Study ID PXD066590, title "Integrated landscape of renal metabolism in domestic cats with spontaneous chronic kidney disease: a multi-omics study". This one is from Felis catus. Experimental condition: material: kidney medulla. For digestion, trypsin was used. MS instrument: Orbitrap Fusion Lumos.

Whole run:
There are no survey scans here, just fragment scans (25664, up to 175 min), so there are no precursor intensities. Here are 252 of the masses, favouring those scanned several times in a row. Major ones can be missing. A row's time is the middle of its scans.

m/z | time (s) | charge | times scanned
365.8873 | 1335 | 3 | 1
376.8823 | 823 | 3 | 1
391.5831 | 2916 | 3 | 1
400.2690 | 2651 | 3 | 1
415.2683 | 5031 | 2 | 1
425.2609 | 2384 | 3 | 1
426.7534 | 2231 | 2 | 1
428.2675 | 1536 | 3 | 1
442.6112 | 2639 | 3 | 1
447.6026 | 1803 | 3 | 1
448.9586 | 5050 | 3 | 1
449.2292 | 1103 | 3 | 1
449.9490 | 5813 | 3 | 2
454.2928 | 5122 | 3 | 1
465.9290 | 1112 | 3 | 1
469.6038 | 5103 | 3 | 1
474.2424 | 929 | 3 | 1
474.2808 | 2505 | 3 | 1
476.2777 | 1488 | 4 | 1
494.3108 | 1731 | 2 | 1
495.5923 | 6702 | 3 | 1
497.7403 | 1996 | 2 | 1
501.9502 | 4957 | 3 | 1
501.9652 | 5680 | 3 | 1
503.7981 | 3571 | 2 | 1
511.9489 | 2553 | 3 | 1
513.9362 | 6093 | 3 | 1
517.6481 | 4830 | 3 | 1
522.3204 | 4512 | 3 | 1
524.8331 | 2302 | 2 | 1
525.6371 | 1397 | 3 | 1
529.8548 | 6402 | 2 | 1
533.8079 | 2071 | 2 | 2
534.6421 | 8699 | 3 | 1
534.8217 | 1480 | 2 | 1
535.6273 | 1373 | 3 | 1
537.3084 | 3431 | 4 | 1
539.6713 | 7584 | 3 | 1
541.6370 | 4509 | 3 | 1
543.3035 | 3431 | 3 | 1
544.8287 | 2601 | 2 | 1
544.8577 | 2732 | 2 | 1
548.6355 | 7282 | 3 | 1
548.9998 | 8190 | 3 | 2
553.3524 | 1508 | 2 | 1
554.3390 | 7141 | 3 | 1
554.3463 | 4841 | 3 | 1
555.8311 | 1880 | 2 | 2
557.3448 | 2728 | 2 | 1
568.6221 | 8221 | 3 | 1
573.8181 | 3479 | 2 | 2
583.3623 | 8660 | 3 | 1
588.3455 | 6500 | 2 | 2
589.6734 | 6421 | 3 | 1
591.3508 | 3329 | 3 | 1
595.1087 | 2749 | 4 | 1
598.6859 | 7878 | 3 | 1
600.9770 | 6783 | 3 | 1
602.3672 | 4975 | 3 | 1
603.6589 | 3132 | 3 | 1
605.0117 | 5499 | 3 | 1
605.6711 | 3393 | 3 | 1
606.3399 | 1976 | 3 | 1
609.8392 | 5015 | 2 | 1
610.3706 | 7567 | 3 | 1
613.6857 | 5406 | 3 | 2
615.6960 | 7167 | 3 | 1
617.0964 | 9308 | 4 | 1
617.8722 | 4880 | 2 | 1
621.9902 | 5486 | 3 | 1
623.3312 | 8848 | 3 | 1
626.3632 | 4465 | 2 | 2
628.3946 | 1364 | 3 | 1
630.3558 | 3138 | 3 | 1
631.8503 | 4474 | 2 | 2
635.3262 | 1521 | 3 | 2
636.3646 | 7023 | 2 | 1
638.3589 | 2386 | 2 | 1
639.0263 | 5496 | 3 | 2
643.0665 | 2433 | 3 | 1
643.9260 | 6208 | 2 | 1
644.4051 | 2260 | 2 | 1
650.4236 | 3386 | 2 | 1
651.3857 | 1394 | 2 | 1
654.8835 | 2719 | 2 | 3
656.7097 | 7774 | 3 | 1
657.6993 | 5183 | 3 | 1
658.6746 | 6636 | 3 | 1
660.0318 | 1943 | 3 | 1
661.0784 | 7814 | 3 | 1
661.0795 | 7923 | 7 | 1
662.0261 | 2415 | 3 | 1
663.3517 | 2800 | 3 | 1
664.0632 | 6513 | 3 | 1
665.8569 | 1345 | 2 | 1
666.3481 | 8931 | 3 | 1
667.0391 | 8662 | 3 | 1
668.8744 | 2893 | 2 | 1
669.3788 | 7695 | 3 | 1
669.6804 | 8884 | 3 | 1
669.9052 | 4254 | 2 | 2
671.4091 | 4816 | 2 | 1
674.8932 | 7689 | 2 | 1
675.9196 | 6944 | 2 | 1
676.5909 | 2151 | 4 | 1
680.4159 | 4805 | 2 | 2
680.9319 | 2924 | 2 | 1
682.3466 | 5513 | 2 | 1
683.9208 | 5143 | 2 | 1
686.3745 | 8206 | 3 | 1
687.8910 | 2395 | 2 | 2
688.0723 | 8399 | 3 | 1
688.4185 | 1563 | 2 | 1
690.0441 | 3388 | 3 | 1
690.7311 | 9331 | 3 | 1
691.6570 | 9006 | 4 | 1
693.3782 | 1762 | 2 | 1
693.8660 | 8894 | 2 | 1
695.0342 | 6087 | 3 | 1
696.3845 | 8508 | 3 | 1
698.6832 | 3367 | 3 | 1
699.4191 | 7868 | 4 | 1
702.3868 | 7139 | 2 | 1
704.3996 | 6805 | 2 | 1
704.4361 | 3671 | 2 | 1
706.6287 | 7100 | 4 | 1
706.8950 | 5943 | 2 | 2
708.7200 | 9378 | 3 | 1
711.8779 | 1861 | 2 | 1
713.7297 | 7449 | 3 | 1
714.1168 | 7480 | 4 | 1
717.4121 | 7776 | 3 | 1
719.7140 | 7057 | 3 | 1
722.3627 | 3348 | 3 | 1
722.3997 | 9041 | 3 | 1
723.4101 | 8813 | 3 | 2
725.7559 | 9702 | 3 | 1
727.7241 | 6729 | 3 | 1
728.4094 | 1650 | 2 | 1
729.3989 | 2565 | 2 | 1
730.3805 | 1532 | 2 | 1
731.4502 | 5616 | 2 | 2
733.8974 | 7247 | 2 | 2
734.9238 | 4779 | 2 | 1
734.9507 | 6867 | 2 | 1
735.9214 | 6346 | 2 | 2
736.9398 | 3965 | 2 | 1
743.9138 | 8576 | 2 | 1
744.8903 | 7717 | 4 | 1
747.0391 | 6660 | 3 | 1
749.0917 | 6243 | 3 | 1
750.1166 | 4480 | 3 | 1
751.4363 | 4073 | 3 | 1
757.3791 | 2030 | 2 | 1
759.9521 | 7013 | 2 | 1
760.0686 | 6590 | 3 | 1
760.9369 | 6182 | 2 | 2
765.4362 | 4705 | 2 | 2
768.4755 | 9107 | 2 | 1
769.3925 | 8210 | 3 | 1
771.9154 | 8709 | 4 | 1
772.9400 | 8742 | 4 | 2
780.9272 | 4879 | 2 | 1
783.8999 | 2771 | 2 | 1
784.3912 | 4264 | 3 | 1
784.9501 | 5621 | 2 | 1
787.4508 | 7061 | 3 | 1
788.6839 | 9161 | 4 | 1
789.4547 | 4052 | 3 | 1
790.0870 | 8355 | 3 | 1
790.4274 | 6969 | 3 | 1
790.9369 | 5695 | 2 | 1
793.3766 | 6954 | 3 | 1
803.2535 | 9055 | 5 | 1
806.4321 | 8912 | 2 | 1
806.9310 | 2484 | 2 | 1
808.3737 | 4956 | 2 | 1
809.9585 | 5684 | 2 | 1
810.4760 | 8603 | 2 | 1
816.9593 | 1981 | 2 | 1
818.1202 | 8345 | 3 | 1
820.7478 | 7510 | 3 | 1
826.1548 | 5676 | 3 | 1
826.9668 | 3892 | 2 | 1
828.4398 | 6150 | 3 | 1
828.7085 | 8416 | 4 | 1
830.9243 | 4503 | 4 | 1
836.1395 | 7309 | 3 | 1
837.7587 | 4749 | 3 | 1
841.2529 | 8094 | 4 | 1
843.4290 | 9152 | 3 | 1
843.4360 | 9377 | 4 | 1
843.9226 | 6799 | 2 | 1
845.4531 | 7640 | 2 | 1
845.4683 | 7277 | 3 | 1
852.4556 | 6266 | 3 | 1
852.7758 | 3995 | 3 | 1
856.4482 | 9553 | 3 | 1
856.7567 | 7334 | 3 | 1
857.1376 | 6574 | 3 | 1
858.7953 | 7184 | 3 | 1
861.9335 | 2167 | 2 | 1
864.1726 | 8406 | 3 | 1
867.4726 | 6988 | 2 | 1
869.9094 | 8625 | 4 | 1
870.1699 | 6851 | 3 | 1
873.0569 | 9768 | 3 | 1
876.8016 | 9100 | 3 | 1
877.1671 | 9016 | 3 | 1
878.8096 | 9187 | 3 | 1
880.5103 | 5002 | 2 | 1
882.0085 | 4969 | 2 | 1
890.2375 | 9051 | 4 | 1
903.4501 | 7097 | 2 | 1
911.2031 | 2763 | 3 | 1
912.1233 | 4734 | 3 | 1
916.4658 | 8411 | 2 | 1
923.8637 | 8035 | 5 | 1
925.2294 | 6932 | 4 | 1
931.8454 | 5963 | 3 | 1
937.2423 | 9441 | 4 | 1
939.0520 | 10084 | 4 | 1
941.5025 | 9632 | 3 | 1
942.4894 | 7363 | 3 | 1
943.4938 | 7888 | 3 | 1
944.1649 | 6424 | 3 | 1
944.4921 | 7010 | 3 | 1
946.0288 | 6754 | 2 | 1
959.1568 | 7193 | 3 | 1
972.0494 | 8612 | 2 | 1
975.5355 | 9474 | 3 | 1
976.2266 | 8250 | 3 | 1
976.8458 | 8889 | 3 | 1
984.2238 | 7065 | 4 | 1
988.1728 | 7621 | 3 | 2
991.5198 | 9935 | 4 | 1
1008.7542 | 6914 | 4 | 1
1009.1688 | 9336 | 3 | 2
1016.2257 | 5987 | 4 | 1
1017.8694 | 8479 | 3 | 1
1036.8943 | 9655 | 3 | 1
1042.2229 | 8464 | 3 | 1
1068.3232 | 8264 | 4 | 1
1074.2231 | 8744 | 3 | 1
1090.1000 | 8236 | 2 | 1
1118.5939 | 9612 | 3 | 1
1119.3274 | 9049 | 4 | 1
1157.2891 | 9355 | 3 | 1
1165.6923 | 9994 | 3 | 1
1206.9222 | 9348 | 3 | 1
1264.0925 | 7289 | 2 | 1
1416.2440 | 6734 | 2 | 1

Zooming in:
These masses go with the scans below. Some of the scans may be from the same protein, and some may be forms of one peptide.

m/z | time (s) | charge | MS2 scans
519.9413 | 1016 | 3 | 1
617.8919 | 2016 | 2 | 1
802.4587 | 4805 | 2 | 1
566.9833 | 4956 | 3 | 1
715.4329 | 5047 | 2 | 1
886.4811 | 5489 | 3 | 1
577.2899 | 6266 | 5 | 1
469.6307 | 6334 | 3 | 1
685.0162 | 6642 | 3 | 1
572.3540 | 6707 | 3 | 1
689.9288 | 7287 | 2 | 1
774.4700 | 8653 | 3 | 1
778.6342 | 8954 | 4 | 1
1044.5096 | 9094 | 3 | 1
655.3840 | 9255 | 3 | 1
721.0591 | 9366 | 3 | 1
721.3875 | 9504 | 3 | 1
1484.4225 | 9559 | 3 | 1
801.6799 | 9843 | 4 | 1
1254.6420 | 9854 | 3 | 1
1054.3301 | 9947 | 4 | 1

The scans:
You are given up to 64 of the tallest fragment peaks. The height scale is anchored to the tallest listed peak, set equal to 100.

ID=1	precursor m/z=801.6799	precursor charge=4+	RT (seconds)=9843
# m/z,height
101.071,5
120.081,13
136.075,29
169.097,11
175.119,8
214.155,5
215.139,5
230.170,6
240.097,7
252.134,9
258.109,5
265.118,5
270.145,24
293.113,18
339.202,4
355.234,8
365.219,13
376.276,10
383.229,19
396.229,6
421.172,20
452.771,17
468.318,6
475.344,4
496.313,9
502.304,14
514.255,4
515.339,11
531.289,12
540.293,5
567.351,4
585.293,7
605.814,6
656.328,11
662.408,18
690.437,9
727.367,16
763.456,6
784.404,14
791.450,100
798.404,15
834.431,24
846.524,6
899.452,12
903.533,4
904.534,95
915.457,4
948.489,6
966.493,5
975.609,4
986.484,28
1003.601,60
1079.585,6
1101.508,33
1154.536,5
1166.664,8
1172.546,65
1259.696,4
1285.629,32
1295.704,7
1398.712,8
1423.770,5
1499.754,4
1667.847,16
Call: (+229.16)-LTAFELVYEQIPATLIADSTAAAAMAHR (99%)
Source protein: Methylthioribose-1-phosphate isomerase (MRI1, A0ABI8AST3)
Fragment matches: 101.071 -> imm. Q | 120.081 -> imm. F | 136.075 -> imm. Y | 169.097 -> PA internal | 175.119 -> y1+ | 215.139 -> TL internal | 230.170 -> tag ion | 240.097 -> EQ-H2O internal | 252.134 -> PAT-H2O internal | 258.109 -> EQ internal | 265.118 -> YE-CO internal | 270.145 -> PAT internal | 293.113 -> YE internal | 339.202 -> QIP internal | 383.229 -> IPAT internal | 421.172 -> YEQ internal | 496.313 -> PATLI internal | 514.255 -> y4+ | 515.339 -> b3+ | 567.351 -> PATLIA internal | 585.293 -> y5+ | 656.328 -> y6+ | 662.408 -> b4+ | 727.367 -> y7+ | 763.456 -> a5+ | 791.450 -> b5+ | 798.404 -> y8+ | 834.431 -> y17++ | 899.452 -> y9+ | 904.534 -> b6+ | 975.609 -> a7+ | 986.484 -> y10+ | 1003.601 -> b7+ | 1101.508 -> y11+ | 1154.536 -> y12-H2O+ | 1166.664 -> b8+ | 1172.546 -> y12+ | 1285.629 -> y13+ | 1295.704 -> b9+ | 1398.712 -> y14+ | 1423.770 -> b10+ | 1499.754 -> y15+ | 1667.847 -> y17+

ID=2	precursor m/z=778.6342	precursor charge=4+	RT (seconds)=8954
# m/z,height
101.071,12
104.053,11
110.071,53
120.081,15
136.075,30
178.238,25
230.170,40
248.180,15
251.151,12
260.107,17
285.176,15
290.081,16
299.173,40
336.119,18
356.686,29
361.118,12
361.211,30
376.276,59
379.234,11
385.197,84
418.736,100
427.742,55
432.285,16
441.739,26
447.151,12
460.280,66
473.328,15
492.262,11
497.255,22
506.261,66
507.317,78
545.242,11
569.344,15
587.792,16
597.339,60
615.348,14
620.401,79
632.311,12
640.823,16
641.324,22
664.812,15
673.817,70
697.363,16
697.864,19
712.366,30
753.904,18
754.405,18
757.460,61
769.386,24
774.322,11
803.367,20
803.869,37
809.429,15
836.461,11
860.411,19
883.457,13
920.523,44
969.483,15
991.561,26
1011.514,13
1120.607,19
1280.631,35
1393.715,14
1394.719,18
Call: (+229.16)-MVHN(+0.98)GIEYGDMQLIC(+57.02)EAYHLMK(+229.16) (99%)
Source protein: 6-phosphogluconate dehydrogenase, decarboxylating (PGD, A0ABI8A0Y7)
Fragment matches: 101.071 -> imm. Q | 104.053 -> imm. M | 110.071 -> imm. H | 136.075 -> imm. Y | 230.170 -> tag ion | 251.151 -> HL internal | 260.107 -> MQ internal | 290.081 -> C(+57.02)E internal | 299.173 -> b3++ | 336.119 -> YGD internal | 356.686 -> b4++ | 361.118 -> C(+57.02)EA internal | 361.211 -> b1+ | 376.276 -> y1+ | 379.234 -> y4++ | 385.197 -> b5++ | 432.285 -> a2+ | 441.739 -> b6++ | 460.280 -> b2+ | 497.255 -> b7-H2O++ | 506.261 -> b7++ | 507.317 -> y2+ | 569.344 -> a3+ | 587.792 -> b8++ | 597.339 -> b3+ | 620.401 -> y3+ | 632.311 -> y8-NH3++ | 640.823 -> y8++ | 641.324 -> y8++ M+1 | 664.812 -> b10-H2O++ | 673.817 -> b10++ | 697.363 -> y9++ | 697.864 -> y9++ M+1 | 712.366 -> b4+ | 753.904 -> y10++ | 754.405 -> y10++ M+1 | 757.460 -> y4+ | 769.386 -> b5+ | 803.367 -> b12++ | 803.869 -> b12++ M+1 | 809.429 -> y11-NH3++ | 883.457 -> y12++ | 920.523 -> y5+ | 969.483 -> y14++ | 991.561 -> y6+ | 1011.514 -> b7+ | 1120.607 -> y7+ | 1280.631 -> y8+ | 1393.715 -> y9+ | 1394.719 -> y9+ M+1

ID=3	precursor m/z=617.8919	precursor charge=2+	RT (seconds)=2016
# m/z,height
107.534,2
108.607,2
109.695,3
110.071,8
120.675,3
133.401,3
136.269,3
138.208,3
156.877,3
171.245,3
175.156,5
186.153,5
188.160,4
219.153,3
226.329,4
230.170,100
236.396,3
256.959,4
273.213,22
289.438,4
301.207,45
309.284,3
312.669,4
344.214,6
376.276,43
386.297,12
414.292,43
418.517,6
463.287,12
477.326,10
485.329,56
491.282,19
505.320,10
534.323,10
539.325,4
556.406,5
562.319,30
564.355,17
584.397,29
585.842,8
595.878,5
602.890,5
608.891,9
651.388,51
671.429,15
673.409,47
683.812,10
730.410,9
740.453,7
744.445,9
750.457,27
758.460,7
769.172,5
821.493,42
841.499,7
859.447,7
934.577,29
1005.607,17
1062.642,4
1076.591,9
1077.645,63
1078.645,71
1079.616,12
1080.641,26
Call: (+229.16)-ALAVSSTK(+229.16) (99%)
Source protein: 3-oxoacyl-[acyl-carrier-protein] synthase, mitochondrial (OXSM, A0ABI7X152)
Fragment matches: 230.170 -> tag ion | 273.213 -> a1+ | 301.207 -> b1+ | 376.276 -> y1+ | 386.297 -> a2+ | 414.292 -> b2+ | 477.326 -> y2+ | 485.329 -> b3+ | 556.406 -> a4+ | 564.355 -> y3+ | 584.397 -> b4+ | 608.891 -> p-H2O++ | 651.388 -> y4+ | 671.429 -> b5+ | 740.453 -> b6-H2O+ | 750.457 -> y5+ | 758.460 -> b6+ | 821.493 -> y6+ | 841.499 -> b7-H2O+ | 934.577 -> y7+

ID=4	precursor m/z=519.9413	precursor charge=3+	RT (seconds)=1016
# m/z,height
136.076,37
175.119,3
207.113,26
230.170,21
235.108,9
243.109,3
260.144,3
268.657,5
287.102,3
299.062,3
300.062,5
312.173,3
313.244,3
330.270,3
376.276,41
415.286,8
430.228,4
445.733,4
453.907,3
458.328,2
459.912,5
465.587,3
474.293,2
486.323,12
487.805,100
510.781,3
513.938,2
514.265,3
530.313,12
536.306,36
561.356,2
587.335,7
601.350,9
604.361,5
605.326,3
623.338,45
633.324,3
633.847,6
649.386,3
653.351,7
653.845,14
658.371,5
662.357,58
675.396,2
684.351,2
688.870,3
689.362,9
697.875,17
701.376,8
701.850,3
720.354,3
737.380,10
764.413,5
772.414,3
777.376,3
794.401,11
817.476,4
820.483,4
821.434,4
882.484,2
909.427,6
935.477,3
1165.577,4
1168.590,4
Call: YAGK(+229.16)DGNSC(+57.02)K(+229.16) (99%)
Source protein: Protein S100 (S100A11, A0ABI7ZF55)
Fragment matches: 136.076 -> imm. Y | 207.113 -> a2+ | 230.170 -> tag ion | 235.108 -> b2+ | 260.144 -> y2-NH3++ | 268.657 -> y2++ | 312.173 -> y3++ | 376.276 -> y1+ | 415.286 -> GK(+229.16) internal | 465.587 -> y9+++ | 486.323 -> AGK(+229.16) internal | 513.938 -> p-H2O+++ | 514.265 -> p-NH3+++ | 530.313 -> GK(+229.16)D internal | 536.306 -> y2+ | 587.335 -> GK(+229.16)DG internal | 601.350 -> AGK(+229.16)D internal | 605.326 -> y3-H2O+ | 623.338 -> y3+ | 633.847 -> y7++ | 649.386 -> b4+ | 653.351 -> y8-H2O++ | 653.845 -> y8-NH3++ | 662.357 -> y8++ | 688.870 -> y9-H2O++ | 689.362 -> y9-NH3++ | 697.875 -> y9++ | 720.354 -> y4-NH3+ | 737.380 -> y4+ | 764.413 -> b5+ | 777.376 -> y5-NH3+ | 794.401 -> y5+ | 821.434 -> b6+ | 909.427 -> y6+ | 935.477 -> b7+

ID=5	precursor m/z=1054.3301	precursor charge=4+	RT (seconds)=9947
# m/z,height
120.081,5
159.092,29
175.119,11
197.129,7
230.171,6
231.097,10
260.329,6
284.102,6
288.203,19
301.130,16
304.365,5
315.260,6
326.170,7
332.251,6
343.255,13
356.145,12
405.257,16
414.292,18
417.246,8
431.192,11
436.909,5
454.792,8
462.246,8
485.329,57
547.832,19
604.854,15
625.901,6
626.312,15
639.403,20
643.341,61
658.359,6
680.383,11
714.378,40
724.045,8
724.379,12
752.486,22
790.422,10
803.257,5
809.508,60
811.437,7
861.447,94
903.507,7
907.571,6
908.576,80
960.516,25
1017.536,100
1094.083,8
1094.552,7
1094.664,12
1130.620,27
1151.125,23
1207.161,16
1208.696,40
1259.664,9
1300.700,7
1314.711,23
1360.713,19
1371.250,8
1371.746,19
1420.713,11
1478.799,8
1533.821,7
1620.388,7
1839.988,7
Call: (+229.16)-IAAPGIGVWNPAFDVTPHNLITGGIITELGVFAPEELR (99%)
Source protein: Methylthioribose-1-phosphate isomerase (MRI1, A0ABI8AST3)
Fragment matches: 120.081 -> imm. F | 159.092 -> imm. W | 175.119 -> y1+ | 230.171 -> tag ion | 231.097 -> TE internal | 288.203 -> y2+ | 301.130 -> WN internal | 315.260 -> a1+ | 343.255 -> b1+ | 356.145 -> PEE internal | 414.292 -> b2+ | 417.246 -> y3+ | 431.192 -> PAFD internal | 462.246 -> PHNL internal | 485.329 -> b3+ | 626.312 -> y5-NH3+ | 639.403 -> b5+ | 643.341 -> y5+ | 714.378 -> y6+ | 752.486 -> b6+ | 809.508 -> b7+ | 861.447 -> y7+ | 908.576 -> b8+ | 960.516 -> y8+ | 1017.536 -> y9+ | 1094.083 -> b19++ | 1094.664 -> b9+ | 1130.620 -> y10+ | 1207.161 -> b21++ | 1208.696 -> b10+ | 1259.664 -> y11+ | 1314.711 -> b24++ | 1360.713 -> y12+ | 1371.250 -> b25++ | 1371.746 -> b25++ M+1

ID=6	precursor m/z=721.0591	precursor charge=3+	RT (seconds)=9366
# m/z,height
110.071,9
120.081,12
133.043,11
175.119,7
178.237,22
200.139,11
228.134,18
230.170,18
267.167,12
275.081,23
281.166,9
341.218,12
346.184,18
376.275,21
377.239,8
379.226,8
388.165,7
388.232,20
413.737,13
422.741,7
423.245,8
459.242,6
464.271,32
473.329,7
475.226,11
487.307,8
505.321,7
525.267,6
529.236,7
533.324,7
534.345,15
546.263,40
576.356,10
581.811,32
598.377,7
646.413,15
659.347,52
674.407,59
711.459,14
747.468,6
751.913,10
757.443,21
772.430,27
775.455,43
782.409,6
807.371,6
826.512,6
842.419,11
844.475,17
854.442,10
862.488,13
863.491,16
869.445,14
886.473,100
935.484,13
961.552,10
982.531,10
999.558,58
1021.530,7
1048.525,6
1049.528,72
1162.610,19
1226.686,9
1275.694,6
Call: (+229.16)-FSPLTC(+57.02)NLINLLAENGR (99%)
Source protein: ATP synthase peripheral stalk subunit OSCP, mitochondrial (ATP5PO, A0ABI7YNG7)
Fragment matches: 120.081 -> imm. F | 133.043 -> imm. C(cam) | 175.119 -> y1+ | 200.139 -> NL-CO internal | 228.134 -> NL internal | 230.170 -> tag ion | 275.081 -> C(+57.02)N internal | 341.218 -> NLI internal | 346.184 -> y3+ | 377.239 -> b1+ | 388.165 -> C(+57.02)NL internal | 464.271 -> b2+ | 475.226 -> y4+ | 529.236 -> y5-NH3+ | 533.324 -> a3+ | 546.263 -> y5+ | 646.413 -> a4+ | 659.347 -> y6+ | 674.407 -> b4+ | 757.443 -> b5-H2O+ | 772.430 -> y7+ | 775.455 -> b5+ | 869.445 -> y8-NH3+ | 886.473 -> y8+ | 935.484 -> b6+ | 982.531 -> y9-NH3+ | 999.558 -> y9+ | 1021.530 -> a7+ | 1049.528 -> b7+ | 1162.610 -> b8+ | 1226.686 -> y11+ | 1275.694 -> b9+
Likely interfering peptide: (+229.16)-FGVVTEVVMIYDAEK(+229.16) (3+), giving 376.275 -> y1+ | 505.321 -> y2+ | 576.356 -> y3+ | 854.442 -> y5+ | 862.488 -> b6+ | 961.552 -> b7+

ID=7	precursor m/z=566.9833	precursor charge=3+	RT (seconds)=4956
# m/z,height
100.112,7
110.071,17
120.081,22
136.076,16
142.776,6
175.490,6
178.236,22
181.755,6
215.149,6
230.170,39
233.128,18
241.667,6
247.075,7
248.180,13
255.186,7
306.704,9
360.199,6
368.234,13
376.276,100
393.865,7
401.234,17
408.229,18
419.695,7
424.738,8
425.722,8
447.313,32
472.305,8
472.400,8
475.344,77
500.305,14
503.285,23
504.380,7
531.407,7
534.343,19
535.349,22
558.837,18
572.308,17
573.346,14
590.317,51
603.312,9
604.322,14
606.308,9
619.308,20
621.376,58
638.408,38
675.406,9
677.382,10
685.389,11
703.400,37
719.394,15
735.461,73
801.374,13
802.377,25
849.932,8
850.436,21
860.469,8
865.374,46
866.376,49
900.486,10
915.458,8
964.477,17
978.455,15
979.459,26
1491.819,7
Call: (+229.16)-MAASIM(+15.99)NPYVK(+229.16) (99%)
Source protein: ATP synthase peripheral stalk subunit OSCP, mitochondrial (ATP5PO, A0ABI7YNG7)
Fragment matches: 136.076 -> imm. Y | 230.170 -> tag ion | 368.234 -> y4++ | 376.276 -> y1+ | 475.344 -> y2+ | 503.285 -> b3+ | 572.308 -> b4-H2O+ | 590.317 -> b4+ | 621.376 -> y3-NH3+ | 638.408 -> y3+ | 675.406 -> a5+ | 685.389 -> b5-H2O+ | 703.400 -> b5+ | 735.461 -> y4+ | 850.436 -> b6+ | 900.486 -> b7-CH4SO+ | 964.477 -> b7+

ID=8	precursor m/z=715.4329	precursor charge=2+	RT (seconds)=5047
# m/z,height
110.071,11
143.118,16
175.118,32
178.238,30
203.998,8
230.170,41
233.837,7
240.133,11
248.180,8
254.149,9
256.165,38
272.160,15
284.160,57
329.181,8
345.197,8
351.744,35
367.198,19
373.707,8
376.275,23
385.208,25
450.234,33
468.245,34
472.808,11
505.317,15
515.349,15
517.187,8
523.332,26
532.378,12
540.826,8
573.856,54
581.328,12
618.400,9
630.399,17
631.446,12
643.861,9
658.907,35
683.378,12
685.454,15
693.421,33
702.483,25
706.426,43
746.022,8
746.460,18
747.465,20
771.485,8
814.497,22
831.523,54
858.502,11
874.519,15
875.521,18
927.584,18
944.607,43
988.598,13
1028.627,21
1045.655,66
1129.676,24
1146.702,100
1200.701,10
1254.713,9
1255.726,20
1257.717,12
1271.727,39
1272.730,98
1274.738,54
Call: (+42.01)-AGITTIEAVK(+229.16)R (99%)
Source protein: Tropomyosin 3 (TPM3, A0ABI7ZJF8)
Fragment matches: 175.118 -> y1+ | 230.170 -> tag ion | 254.149 -> GIT-H2O internal | 256.165 -> a3+ | 272.160 -> GIT internal | 284.160 -> b3+ | 367.198 -> b4-H2O+ | 385.208 -> b4+ | 468.245 -> b5-H2O+ | 472.808 -> y6++ | 515.349 -> y2-NH3+ | 523.332 -> y7++ | 532.378 -> y2+ | 573.856 -> y8++ | 581.328 -> b6-H2O+ | 630.399 -> y9++ | 631.446 -> y3+ | 658.907 -> y10++ | 685.454 -> y4-NH3+ | 702.483 -> y4+ | 706.426 -> p-H2O++ | 814.497 -> y5-NH3+ | 831.523 -> y5+ | 927.584 -> y6-NH3+ | 944.607 -> y6+ | 1028.627 -> y7-NH3+ | 1045.655 -> y7+ | 1129.676 -> y8-NH3+ | 1146.702 -> y8+

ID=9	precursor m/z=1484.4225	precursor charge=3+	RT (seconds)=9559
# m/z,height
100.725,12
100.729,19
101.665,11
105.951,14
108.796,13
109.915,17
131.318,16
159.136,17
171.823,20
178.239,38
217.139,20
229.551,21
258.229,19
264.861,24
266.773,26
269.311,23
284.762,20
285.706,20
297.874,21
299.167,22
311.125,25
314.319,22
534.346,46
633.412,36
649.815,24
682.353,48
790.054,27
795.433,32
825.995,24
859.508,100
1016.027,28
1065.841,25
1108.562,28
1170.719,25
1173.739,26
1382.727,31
Call: (+229.16)-HEWITTEN(+0.98)GIGTVGISNFAQEALGDVVYC(+57.02)SLPEVGTK(+229.16) (55%)
Source protein: Glycine cleavage system H protein (GCSH, A0ABI7WT39), if the peptide is right
Fragment matches: 534.346 -> y3+ | 633.412 -> y4+ | 649.815 -> b9++ | 682.353 -> b3+ | 795.433 -> b4+ | 859.508 -> y6+ | 1108.562 -> b7-H2O+ | 1382.727 -> y10+

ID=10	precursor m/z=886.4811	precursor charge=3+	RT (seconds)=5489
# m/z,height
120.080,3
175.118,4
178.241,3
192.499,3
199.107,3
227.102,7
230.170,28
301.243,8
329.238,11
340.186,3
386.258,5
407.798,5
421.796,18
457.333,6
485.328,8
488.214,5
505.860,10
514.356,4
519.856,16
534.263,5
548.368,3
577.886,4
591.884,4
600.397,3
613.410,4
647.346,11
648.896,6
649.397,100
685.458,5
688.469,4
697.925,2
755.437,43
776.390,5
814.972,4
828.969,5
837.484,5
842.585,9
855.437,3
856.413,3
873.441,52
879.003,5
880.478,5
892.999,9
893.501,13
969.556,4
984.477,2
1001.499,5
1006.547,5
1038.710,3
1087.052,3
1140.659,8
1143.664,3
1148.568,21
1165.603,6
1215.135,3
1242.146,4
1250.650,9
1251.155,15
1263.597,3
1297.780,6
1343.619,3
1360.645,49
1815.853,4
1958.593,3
Call: (+229.16)-VGVK(+229.16)PVGSDPDFQPELSGAGSR (99%)
Source protein: PITH domain-containing protein (TXNL1, A0ABI7YDP3)
Fragment matches: 120.080 -> imm. F | 175.118 -> y1+ | 199.107 -> PE-CO internal | 227.102 -> PE internal | 230.170 -> tag ion | 301.243 -> a1+ | 329.238 -> b1+ | 340.186 -> PEL internal | 386.258 -> b2+ | 421.796 -> b4++ | 457.333 -> a3+ | 485.328 -> b3+ | 488.214 -> PDFQ internal | 514.356 -> GVK(+229.16) internal | 519.856 -> b6++ | 534.263 -> y6+ | 548.368 -> b7++ | 591.884 -> b8++ | 647.346 -> y7+ | 649.397 -> b9++ | 697.925 -> b10++ | 755.437 -> b11++ | 776.390 -> y8+ | 828.969 -> b12++ | 842.585 -> b4+ | 855.437 -> y9-H2O+ | 856.413 -> y9-NH3+ | 873.441 -> y9+ | 880.478 -> p-H2O+++ | 892.999 -> b13++ | 893.501 -> b13++ M+1 | 984.477 -> y10-NH3+ | 1001.499 -> y10+ | 1038.710 -> b6+ | 1087.052 -> y19++ | 1148.568 -> y11+ | 1263.597 -> y12+ | 1297.780 -> b9+ | 1343.619 -> y13-NH3+ | 1360.645 -> y13+ | 1815.853 -> y18+

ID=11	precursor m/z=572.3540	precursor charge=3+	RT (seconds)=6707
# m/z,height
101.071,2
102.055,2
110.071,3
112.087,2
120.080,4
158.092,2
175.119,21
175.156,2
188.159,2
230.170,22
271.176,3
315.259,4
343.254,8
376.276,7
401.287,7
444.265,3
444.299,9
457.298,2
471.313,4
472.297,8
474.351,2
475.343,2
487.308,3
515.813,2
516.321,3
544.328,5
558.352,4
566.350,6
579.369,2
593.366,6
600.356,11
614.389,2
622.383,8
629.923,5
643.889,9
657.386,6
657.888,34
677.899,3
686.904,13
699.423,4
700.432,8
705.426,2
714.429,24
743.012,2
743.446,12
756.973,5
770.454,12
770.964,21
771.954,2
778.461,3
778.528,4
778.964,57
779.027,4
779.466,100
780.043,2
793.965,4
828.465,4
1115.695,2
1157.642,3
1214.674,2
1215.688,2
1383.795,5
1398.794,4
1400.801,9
Call: (+229.16)-LEQVEK(+229.16)ELLR (99%)
Source protein: ATP synthase peripheral stalk subunit OSCP, mitochondrial (ATP5PO, A0ABI7YNG7)
Fragment matches: 101.071 -> imm. Q | 102.055 -> imm. E | 112.087 -> imm. R-NH3 | 158.092 -> y1-NH3+ | 175.119 -> y1+ | 230.170 -> tag ion | 271.176 -> y2-NH3+ | 315.259 -> a1+ | 343.254 -> b1+ | 401.287 -> y3+ | 444.299 -> y5++ | 472.297 -> b2+ | 558.352 -> y7++ | 566.350 -> p-H2O+++ | 593.366 -> b6++ | 600.356 -> b3+ | 622.383 -> y8++ | 657.888 -> b7++ | 677.899 -> y9-H2O++ | 686.904 -> y9++ | 699.423 -> b4+ | 705.426 -> b8-H2O++ | 714.429 -> b8++ | 770.964 -> b9++ | 828.465 -> b5+ | 1115.695 -> y7+

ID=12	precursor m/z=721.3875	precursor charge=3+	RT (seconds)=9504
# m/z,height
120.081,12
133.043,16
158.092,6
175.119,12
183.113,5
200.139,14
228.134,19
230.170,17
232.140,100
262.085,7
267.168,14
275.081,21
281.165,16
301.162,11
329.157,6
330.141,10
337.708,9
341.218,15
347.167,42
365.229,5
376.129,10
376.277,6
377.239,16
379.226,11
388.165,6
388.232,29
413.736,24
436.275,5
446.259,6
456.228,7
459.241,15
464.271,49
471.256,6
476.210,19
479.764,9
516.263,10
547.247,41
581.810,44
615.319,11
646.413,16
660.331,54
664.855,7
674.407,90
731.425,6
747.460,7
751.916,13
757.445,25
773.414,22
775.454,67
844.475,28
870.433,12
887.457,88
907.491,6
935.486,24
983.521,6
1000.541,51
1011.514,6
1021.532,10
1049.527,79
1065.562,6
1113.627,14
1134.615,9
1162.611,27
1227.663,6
Compared with scan 6, this peptide measures about 0.99 Da heavier. Shared peaks include scan 6's b1+, b2+, b4+, b5+, b6+, b7+, b8+ and y1+. Shifted by that mass: that scan's y3+ to 347.167, y4+ to 476.210, y5+ to 547.247, y6+ to 660.331, y7+ to 773.414.
Call: (+229.16)-FSPLTC(+57.02)NLINLLAEN(+0.98)GR (99%)
Source protein: ATP synthase peripheral stalk subunit OSCP, mitochondrial (ATP5PO, A0ABI7YNG7)
Fragment matches: 120.081 -> imm. F | 133.043 -> imm. C(cam) | 158.092 -> y1-NH3+ | 175.119 -> y1+ | 200.139 -> NL-CO internal | 228.134 -> NL internal | 230.170 -> tag ion | 232.140 -> y2+ | 262.085 -> TC(+57.02) internal | 275.081 -> C(+57.02)N internal | 329.157 -> y3-H2O+ | 330.141 -> y3-NH3+ | 341.218 -> NLI internal | 347.167 -> y3+ | 376.129 -> TC(+57.02)N internal | 377.239 -> b1+ | 388.165 -> C(+57.02)NL internal | 436.275 -> a2+ | 446.259 -> b2-H2O+ | 464.271 -> b2+ | 476.210 -> y4+ | 547.247 -> y5+ | 646.413 -> a4+ | 660.331 -> y6+ | 674.407 -> b4+ | 747.460 -> a5+ | 757.445 -> b5-H2O+ | 773.414 -> y7+ | 775.454 -> b5+ | 870.433 -> y8-NH3+ | 887.457 -> y8+ | 907.491 -> a6+ | 935.486 -> b6+ | 983.521 -> y9-NH3+ | 1000.541 -> y9+ | 1021.532 -> a7+ | 1049.527 -> b7+ | 1113.627 -> y10+ | 1134.615 -> a8+ | 1162.611 -> b8+ | 1227.663 -> y11+

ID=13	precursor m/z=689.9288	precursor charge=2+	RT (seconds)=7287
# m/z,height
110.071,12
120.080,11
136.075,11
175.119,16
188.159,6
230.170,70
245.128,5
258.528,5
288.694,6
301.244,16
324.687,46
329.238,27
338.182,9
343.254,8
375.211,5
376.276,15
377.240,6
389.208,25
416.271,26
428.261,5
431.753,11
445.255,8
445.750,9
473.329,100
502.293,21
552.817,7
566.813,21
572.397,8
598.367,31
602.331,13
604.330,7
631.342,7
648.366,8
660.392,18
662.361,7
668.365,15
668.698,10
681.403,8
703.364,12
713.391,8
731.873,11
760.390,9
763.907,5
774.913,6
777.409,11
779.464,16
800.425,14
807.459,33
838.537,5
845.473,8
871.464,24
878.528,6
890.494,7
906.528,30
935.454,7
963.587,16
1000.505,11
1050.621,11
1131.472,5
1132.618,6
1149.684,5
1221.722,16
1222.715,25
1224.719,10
Call: (+229.16)-VSPFFVPK(+229.16) (99%)
Source protein: 3-oxoacyl-[acyl-carrier-protein] synthase, mitochondrial (OXSM, A0ABI7X152)
Fragment matches: 120.080 -> imm. F | 230.170 -> tag ion | 301.244 -> a1+ | 329.238 -> b1+ | 376.276 -> y1+ | 416.271 -> b2+ | 473.329 -> y2+ | 572.397 -> y3+ | 660.392 -> b4+ | 779.464 -> a5+ | 807.459 -> b5+ | 878.528 -> a6+ | 906.528 -> b6+ | 963.587 -> y6+ | 1050.621 -> y7+

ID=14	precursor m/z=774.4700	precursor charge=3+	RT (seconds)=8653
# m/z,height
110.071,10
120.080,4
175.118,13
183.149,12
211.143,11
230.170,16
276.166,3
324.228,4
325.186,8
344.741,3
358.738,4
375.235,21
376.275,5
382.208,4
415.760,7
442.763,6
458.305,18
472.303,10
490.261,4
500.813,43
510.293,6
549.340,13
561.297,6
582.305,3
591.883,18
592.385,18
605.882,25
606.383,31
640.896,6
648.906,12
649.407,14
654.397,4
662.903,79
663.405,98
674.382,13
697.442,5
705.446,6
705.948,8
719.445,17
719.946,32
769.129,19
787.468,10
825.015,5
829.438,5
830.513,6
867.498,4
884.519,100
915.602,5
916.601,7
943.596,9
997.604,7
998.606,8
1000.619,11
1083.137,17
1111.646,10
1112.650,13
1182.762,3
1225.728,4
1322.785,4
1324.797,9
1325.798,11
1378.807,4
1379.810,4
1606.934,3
Call: (+229.16)-K(+229.16)EGGLGPLNIPLLADVTR (99%)
Source protein: Peroxiredoxin-2 (PRDX2, A0ABI8ARQ5)
Fragment matches: 175.118 -> y1+ | 183.149 -> PL-CO internal | 211.143 -> PL internal | 230.170 -> tag ion | 276.166 -> y2+ | 324.228 -> IPL internal | 325.186 -> PLN internal | 358.738 -> b2++ | 375.235 -> y3+ | 382.208 -> GPLN internal | 415.760 -> b4++ | 442.763 -> y8++ | 472.303 -> b5++ | 490.261 -> y4+ | 500.813 -> b6++ | 510.293 -> PLLAD internal | 549.340 -> b7++ | 561.297 -> y5+ | 605.882 -> b8++ | 606.383 -> b8++ M+1 | 662.903 -> b9++ | 663.405 -> b9++ M+1 | 674.382 -> y6+ | 719.445 -> b10++ | 787.468 -> y7+ | 830.513 -> b4+ | 867.498 -> y8-NH3+ | 884.519 -> y8+ | 915.602 -> a5+ | 943.596 -> b5+ | 997.604 -> y9+ | 998.606 -> y9+ M+1 | 1000.619 -> b6+ | 1111.646 -> y10+ | 1112.650 -> y10+ M+1 | 1324.797 -> b9+ | 1325.798 -> b9+ M+1 | 1378.807 -> y13+ | 1379.810 -> y13+ M+1

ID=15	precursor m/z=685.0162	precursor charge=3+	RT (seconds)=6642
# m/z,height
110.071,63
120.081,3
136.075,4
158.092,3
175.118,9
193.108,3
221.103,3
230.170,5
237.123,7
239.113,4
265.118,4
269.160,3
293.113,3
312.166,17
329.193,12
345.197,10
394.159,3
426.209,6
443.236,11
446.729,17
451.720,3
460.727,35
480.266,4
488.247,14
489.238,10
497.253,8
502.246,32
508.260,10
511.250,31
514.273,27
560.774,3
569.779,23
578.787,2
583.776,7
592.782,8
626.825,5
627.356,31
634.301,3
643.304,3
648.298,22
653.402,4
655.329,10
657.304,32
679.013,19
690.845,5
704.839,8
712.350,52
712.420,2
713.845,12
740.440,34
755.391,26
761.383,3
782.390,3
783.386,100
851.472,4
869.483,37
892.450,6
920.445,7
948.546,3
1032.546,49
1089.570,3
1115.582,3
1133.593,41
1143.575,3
Call: (+229.16)-DYFGAHTYELLANPGR (99%)
Source protein: 6-phosphogluconate dehydrogenase, decarboxylating (PGD, A0ABI8A0Y7)
Fragment matches: 110.071 -> imm. H | 120.081 -> imm. F | 136.075 -> imm. Y | 158.092 -> y1-NH3+ | 175.118 -> y1+ | 221.103 -> HT-H2O internal | 230.170 -> tag ion | 237.123 -> TY-CO internal | 239.113 -> HT internal | 265.118 -> TY internal | 293.113 -> YE internal | 312.166 -> y3-NH3+ | 329.193 -> y3+ | 345.197 -> b1+ | 394.159 -> TYE internal | 426.209 -> y4-NH3+ | 443.236 -> y4+ | 451.720 -> b6-H2O++ | 460.727 -> b6++ | 480.266 -> a2+ | 502.246 -> b7-H2O++ | 508.260 -> b2+ | 511.250 -> b7++ | 514.273 -> y5+ | 583.776 -> b8-H2O++ | 592.782 -> b8++ | 626.825 -> y11-H2O++ | 627.356 -> y6+ | 648.298 -> b9-H2O++ | 655.329 -> b3+ | 657.304 -> b9++ | 679.013 -> p-H2O+++ | 704.839 -> b10-H2O++ | 712.350 -> b4+ | 713.845 -> b10++ | 740.440 -> y7+ | 755.391 -> a5+ | 761.383 -> b11-H2O++ | 783.386 -> b5+ | 851.472 -> y8-H2O+ | 869.483 -> y8+ | 892.450 -> a6+ | 920.445 -> b6+ | 1032.546 -> y9+ | 1115.582 -> y10-H2O+ | 1133.593 -> y10+

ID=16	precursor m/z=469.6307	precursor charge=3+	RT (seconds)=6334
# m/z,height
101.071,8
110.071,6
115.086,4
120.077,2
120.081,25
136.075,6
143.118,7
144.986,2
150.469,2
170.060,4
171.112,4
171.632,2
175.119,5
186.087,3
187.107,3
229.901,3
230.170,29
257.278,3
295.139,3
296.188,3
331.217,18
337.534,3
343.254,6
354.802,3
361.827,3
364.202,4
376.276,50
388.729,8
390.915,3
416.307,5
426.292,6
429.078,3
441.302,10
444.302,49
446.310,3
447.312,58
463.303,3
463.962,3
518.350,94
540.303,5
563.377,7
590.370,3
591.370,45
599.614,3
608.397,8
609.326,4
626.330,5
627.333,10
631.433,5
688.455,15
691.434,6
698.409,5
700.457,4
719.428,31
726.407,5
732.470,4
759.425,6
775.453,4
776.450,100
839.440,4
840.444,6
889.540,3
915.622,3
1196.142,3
Call: (+229.16)-TIFQGIAAK(+229.16) (99%)
Source protein: 6-phosphogluconate dehydrogenase, decarboxylating (PGD, A0ABI8A0Y7)
Fragment matches: 101.071 -> imm. Q | 120.081 -> imm. F | 143.118 -> GI-CO internal | 171.112 -> GI internal | 186.087 -> QG internal | 230.170 -> tag ion | 331.217 -> b1+ | 376.276 -> y1+ | 416.307 -> a2+ | 426.292 -> b2-H2O+ | 444.302 -> b2+ | 447.312 -> y2+ | 518.350 -> y3+ | 563.377 -> a3+ | 591.370 -> b3+ | 631.433 -> y4+ | 688.455 -> y5+ | 691.434 -> a4+ | 719.428 -> b4+ | 759.425 -> b5-NH3+ | 776.450 -> b5+ | 889.540 -> b6+

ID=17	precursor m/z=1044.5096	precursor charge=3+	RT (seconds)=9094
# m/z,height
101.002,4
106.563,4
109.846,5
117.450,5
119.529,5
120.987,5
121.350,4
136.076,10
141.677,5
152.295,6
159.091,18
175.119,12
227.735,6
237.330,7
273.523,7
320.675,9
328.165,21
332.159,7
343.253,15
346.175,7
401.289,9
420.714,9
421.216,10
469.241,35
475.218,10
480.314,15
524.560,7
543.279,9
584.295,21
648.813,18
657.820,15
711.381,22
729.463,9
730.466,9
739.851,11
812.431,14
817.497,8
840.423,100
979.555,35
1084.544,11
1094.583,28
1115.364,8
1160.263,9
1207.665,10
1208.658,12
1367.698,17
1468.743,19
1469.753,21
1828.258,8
Call: (+229.16)-LHC(+57.02)AEPFTEYWTC(+57.02)IDYSSLQLLR (99%)
Source protein: NADH dehydrogenase [ubiquinone] 1 alpha subcomplex subunit 8 (NDUFA8, A0ABI7XNX2)
Fragment matches: 136.076 -> imm. Y | 159.091 -> imm. W | 175.119 -> y1+ | 320.675 -> b3++ | 328.165 -> PFT-H2O internal | 343.253 -> b1+ | 346.175 -> PFT internal | 401.289 -> y3+ | 420.714 -> b5++ | 469.241 -> b6++ | 475.218 -> EPFT internal | 480.314 -> b2+ | 584.295 -> b8-H2O++ | 648.813 -> b9-H2O++ | 657.820 -> b9++ | 711.381 -> b4+ | 729.463 -> y6+ | 812.431 -> a5+ | 840.423 -> b5+ | 979.555 -> y8+ | 1084.544 -> b7+ | 1094.583 -> y9+ | 1207.665 -> y10+ | 1367.698 -> y11+ | 1468.743 -> y12+ | 1469.753 -> y12+ M+1

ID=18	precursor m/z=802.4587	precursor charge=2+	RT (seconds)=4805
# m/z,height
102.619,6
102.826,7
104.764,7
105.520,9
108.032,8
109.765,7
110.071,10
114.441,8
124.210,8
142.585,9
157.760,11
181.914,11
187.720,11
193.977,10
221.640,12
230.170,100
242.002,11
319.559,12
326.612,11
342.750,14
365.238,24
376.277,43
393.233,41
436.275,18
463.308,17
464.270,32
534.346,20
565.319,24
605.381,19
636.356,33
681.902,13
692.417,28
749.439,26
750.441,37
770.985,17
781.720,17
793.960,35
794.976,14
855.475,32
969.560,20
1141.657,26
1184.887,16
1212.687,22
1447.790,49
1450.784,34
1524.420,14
Call: (+229.16)-YATALYSAASK(+229.16) (99%)
Source protein: ATP synthase peripheral stalk subunit OSCP, mitochondrial (ATP5PO, A0ABI7YNG7)
Fragment matches: 230.170 -> tag ion | 365.238 -> a1+ | 376.277 -> y1+ | 393.233 -> b1+ | 436.275 -> a2+ | 463.308 -> y2+ | 464.270 -> b2+ | 534.346 -> y3+ | 565.319 -> b3+ | 605.381 -> y4+ | 636.356 -> b4+ | 692.417 -> y5+ | 749.439 -> b5+ | 855.475 -> y6+

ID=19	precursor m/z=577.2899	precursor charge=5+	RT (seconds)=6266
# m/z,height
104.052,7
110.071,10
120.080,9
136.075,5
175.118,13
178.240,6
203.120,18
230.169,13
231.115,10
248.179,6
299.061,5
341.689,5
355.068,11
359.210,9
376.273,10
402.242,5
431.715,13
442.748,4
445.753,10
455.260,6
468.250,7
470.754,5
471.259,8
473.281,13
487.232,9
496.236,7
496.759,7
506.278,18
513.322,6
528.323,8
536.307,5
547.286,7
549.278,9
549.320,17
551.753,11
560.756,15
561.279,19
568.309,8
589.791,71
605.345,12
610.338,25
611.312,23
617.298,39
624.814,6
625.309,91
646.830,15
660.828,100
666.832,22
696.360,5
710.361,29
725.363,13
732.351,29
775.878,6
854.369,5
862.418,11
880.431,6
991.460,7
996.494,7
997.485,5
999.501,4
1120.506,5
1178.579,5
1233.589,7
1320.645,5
Call: (+229.16)-RDGFVMGEGAAVMVLEEHDHAVQR (99%)
Source protein: 3-oxoacyl-[acyl-carrier-protein] synthase, mitochondrial (OXSM, A0ABI7X152)
Fragment matches: 104.052 -> imm. M | 110.071 -> imm. H | 120.080 -> imm. F | 175.118 -> y1+ | 203.120 -> VM-CO internal | 230.169 -> tag ion | 231.115 -> VM internal | 402.242 -> y3+ | 431.715 -> y7++ | 468.250 -> b6++ | 473.281 -> y4+ | 487.232 -> y8-H2O++ | 496.236 -> y8++ | 496.759 -> b7++ | 551.753 -> y9-H2O++ | 560.756 -> y9++ | 561.279 -> b8++ | 589.791 -> b9++ | 610.338 -> y5+ | 617.298 -> y10++ | 625.309 -> b10++ | 660.828 -> b11++ | 666.832 -> y11++ | 710.361 -> b12++ | 725.363 -> y6+ | 732.351 -> y12++ | 775.878 -> b13++ | 862.418 -> y7+ | 991.460 -> y8+ | 1120.506 -> y9+ | 1178.579 -> b9+ | 1233.589 -> y10+ | 1320.645 -> b11+

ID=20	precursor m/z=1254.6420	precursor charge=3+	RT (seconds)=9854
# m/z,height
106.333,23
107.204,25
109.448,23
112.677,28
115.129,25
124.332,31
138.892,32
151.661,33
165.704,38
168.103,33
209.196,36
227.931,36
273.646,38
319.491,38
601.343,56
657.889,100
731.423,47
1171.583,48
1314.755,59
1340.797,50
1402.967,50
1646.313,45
Call: (+229.16)-K(+229.16)EEENLLFYSVYEAMAFAEEYQNQK(+229.16) via the M+1 peak (60%)
Source protein: STAS domain-containing protein (SLC26A2, A0ABI7Z148), if the peptide is right
Fragment matches: 601.343 -> b6++ | 657.889 -> b7++ | 731.423 -> b8++ | 1314.755 -> b7+

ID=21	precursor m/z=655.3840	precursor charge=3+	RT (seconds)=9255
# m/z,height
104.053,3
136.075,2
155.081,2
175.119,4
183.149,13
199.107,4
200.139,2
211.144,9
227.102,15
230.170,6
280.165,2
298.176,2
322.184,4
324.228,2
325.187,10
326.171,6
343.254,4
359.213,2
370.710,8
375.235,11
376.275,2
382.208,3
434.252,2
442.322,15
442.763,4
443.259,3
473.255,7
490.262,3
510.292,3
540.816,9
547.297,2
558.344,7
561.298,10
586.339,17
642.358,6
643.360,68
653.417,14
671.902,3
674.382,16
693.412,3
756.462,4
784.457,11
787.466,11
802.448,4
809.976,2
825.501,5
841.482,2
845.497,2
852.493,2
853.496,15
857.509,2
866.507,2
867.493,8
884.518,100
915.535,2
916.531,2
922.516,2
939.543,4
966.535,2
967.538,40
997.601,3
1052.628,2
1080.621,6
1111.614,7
Relative to scan 14, this peptide measures about 357.26 Da lighter. Recurring here: that scan's y3+, y4+, y5+, y6+, y7+, y8+, y8++ and y9+. Moved by the same mass: that scan's b4+ to 473.255 (b3+ here), b5+ to 586.339 (b4+ here), b6+ to 643.360 (b5+ here), b9+ to 967.538 (b8+ here).
Call: (+229.16)-EGGLGPLNIPLLADVTR (99%)
Source protein: Peroxiredoxin-2 (PRDX2, A0ABI8ARQ5)
Fragment matches: 155.081 -> GP internal | 175.119 -> y1+ | 183.149 -> PL-CO internal | 211.144 -> PL internal | 230.170 -> tag ion | 324.228 -> IPL internal | 325.187 -> PLN internal | 359.213 -> b1+ | 375.235 -> y3+ | 382.208 -> GPLN internal | 434.252 -> y8-NH3++ | 442.763 -> y8++ | 473.255 -> b3+ | 490.262 -> y4+ | 510.292 -> PLLAD internal | 558.344 -> a4+ | 561.298 -> y5+ | 586.339 -> b4+ | 643.360 -> b5+ | 674.382 -> y6+ | 787.466 -> y7+ | 825.501 -> a7+ | 853.496 -> b7+ | 866.507 -> y8-H2O+ | 867.493 -> y8-NH3+ | 884.518 -> y8+ | 939.543 -> a8+ | 967.538 -> b8+ | 997.601 -> y9+ | 1052.628 -> a9+ | 1080.621 -> b9+

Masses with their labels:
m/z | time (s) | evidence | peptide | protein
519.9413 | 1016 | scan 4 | YAGK(+229.16)DGNSC(+57.02)K(+229.16) | S100A11
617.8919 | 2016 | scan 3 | (+229.16)-ALAVSSTK(+229.16) | OXSM
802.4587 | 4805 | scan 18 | (+229.16)-YATALYSAASK(+229.16) | ATP5PO
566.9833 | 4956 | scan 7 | (+229.16)-MAASIM(+15.99)NPYVK(+229.16) | ATP5PO
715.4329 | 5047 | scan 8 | (+42.01)-AGITTIEAVK(+229.16)R | TPM3
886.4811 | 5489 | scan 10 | (+229.16)-VGVK(+229.16)PVGSDPDFQPELSGAGSR | TXNL1
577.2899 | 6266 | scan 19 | (+229.16)-RDGFVMGEGAAVMVLEEHDHAVQR | OXSM
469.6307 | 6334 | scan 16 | (+229.16)-TIFQGIAAK(+229.16) | PGD
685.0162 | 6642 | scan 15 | (+229.16)-DYFGAHTYELLANPGR | PGD
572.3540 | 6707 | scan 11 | (+229.16)-LEQVEK(+229.16)ELLR | ATP5PO
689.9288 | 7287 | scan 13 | (+229.16)-VSPFFVPK(+229.16) | OXSM
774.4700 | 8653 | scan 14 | (+229.16)-K(+229.16)EGGLGPLNIPLLADVTR | PRDX2
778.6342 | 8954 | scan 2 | (+229.16)-MVHN(+0.98)GIEYGDMQLIC(+57.02)EAYHLMK(+229.16) | PGD
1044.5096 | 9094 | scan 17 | (+229.16)-LHC(+57.02)AEPFTEYWTC(+57.02)IDYSSLQLLR | NDUFA8
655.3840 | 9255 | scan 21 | (+229.16)-EGGLGPLNIPLLADVTR | PRDX2
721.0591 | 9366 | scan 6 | (+229.16)-FSPLTC(+57.02)NLINLLAENGR | ATP5PO
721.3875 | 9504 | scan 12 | (+229.16)-FSPLTC(+57.02)NLINLLAEN(+0.98)GR | ATP5PO
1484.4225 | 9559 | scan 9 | (+229.16)-HEWITTEN(+0.98)GIGTVGISNFAQEALGDVVYC(+57.02)SLPEVGTK(+229.16) (uncertain) | GCSH, if the peptide is right
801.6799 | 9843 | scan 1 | (+229.16)-LTAFELVYEQIPATLIADSTAAAAMAHR | MRI1
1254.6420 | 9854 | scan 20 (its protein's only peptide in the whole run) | (+229.16)-K(+229.16)EEENLLFYSVYEAMAFAEEYQNQK(+229.16) via the M+1 peak (uncertain) | SLC26A2, if the peptide is right (rests on one peptide)
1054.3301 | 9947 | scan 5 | (+229.16)-IAAPGIGVWNPAFDVTPHNLITGGIITELGVFAPEELR | MRI1

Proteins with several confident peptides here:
- Scans 1 and 5: 2 peptides of Methylthioribose-1-phosphate isomerase (MRI1, A0ABI8AST3). These scans cover residues 210-237 and 312-349 of its 367 residues.
- Scans 2, 15 and 16: 3 peptides of 6-phosphogluconate dehydrogenase, decarboxylating (PGD, A0ABI8A0Y7). These scans cover residues 155-163, 185-206 and 448-463 of its 483 residues.
- Scans 3, 13 and 19: 3 peptides of 3-oxoacyl-[acyl-carrier-protein] synthase, mitochondrial (OXSM, A0ABI7X152). These scans cover residues 176-183, 272-295 and 374-381 of its 460 residues.
- Scans 6, 7, 11, 12 and 18: 4 peptides of ATP synthase peripheral stalk subunit OSCP, mitochondrial (ATP5PO, A0ABI7YNG7). These scans cover residues 41-51, 55-64, 74-84 and 101-117 of its 214 residues.
- Scans 14 and 21: 2 peptides of Peroxiredoxin-2 (PRDX2, A0ABI8ARQ5). These scans cover residues 92-109 of its 198 residues.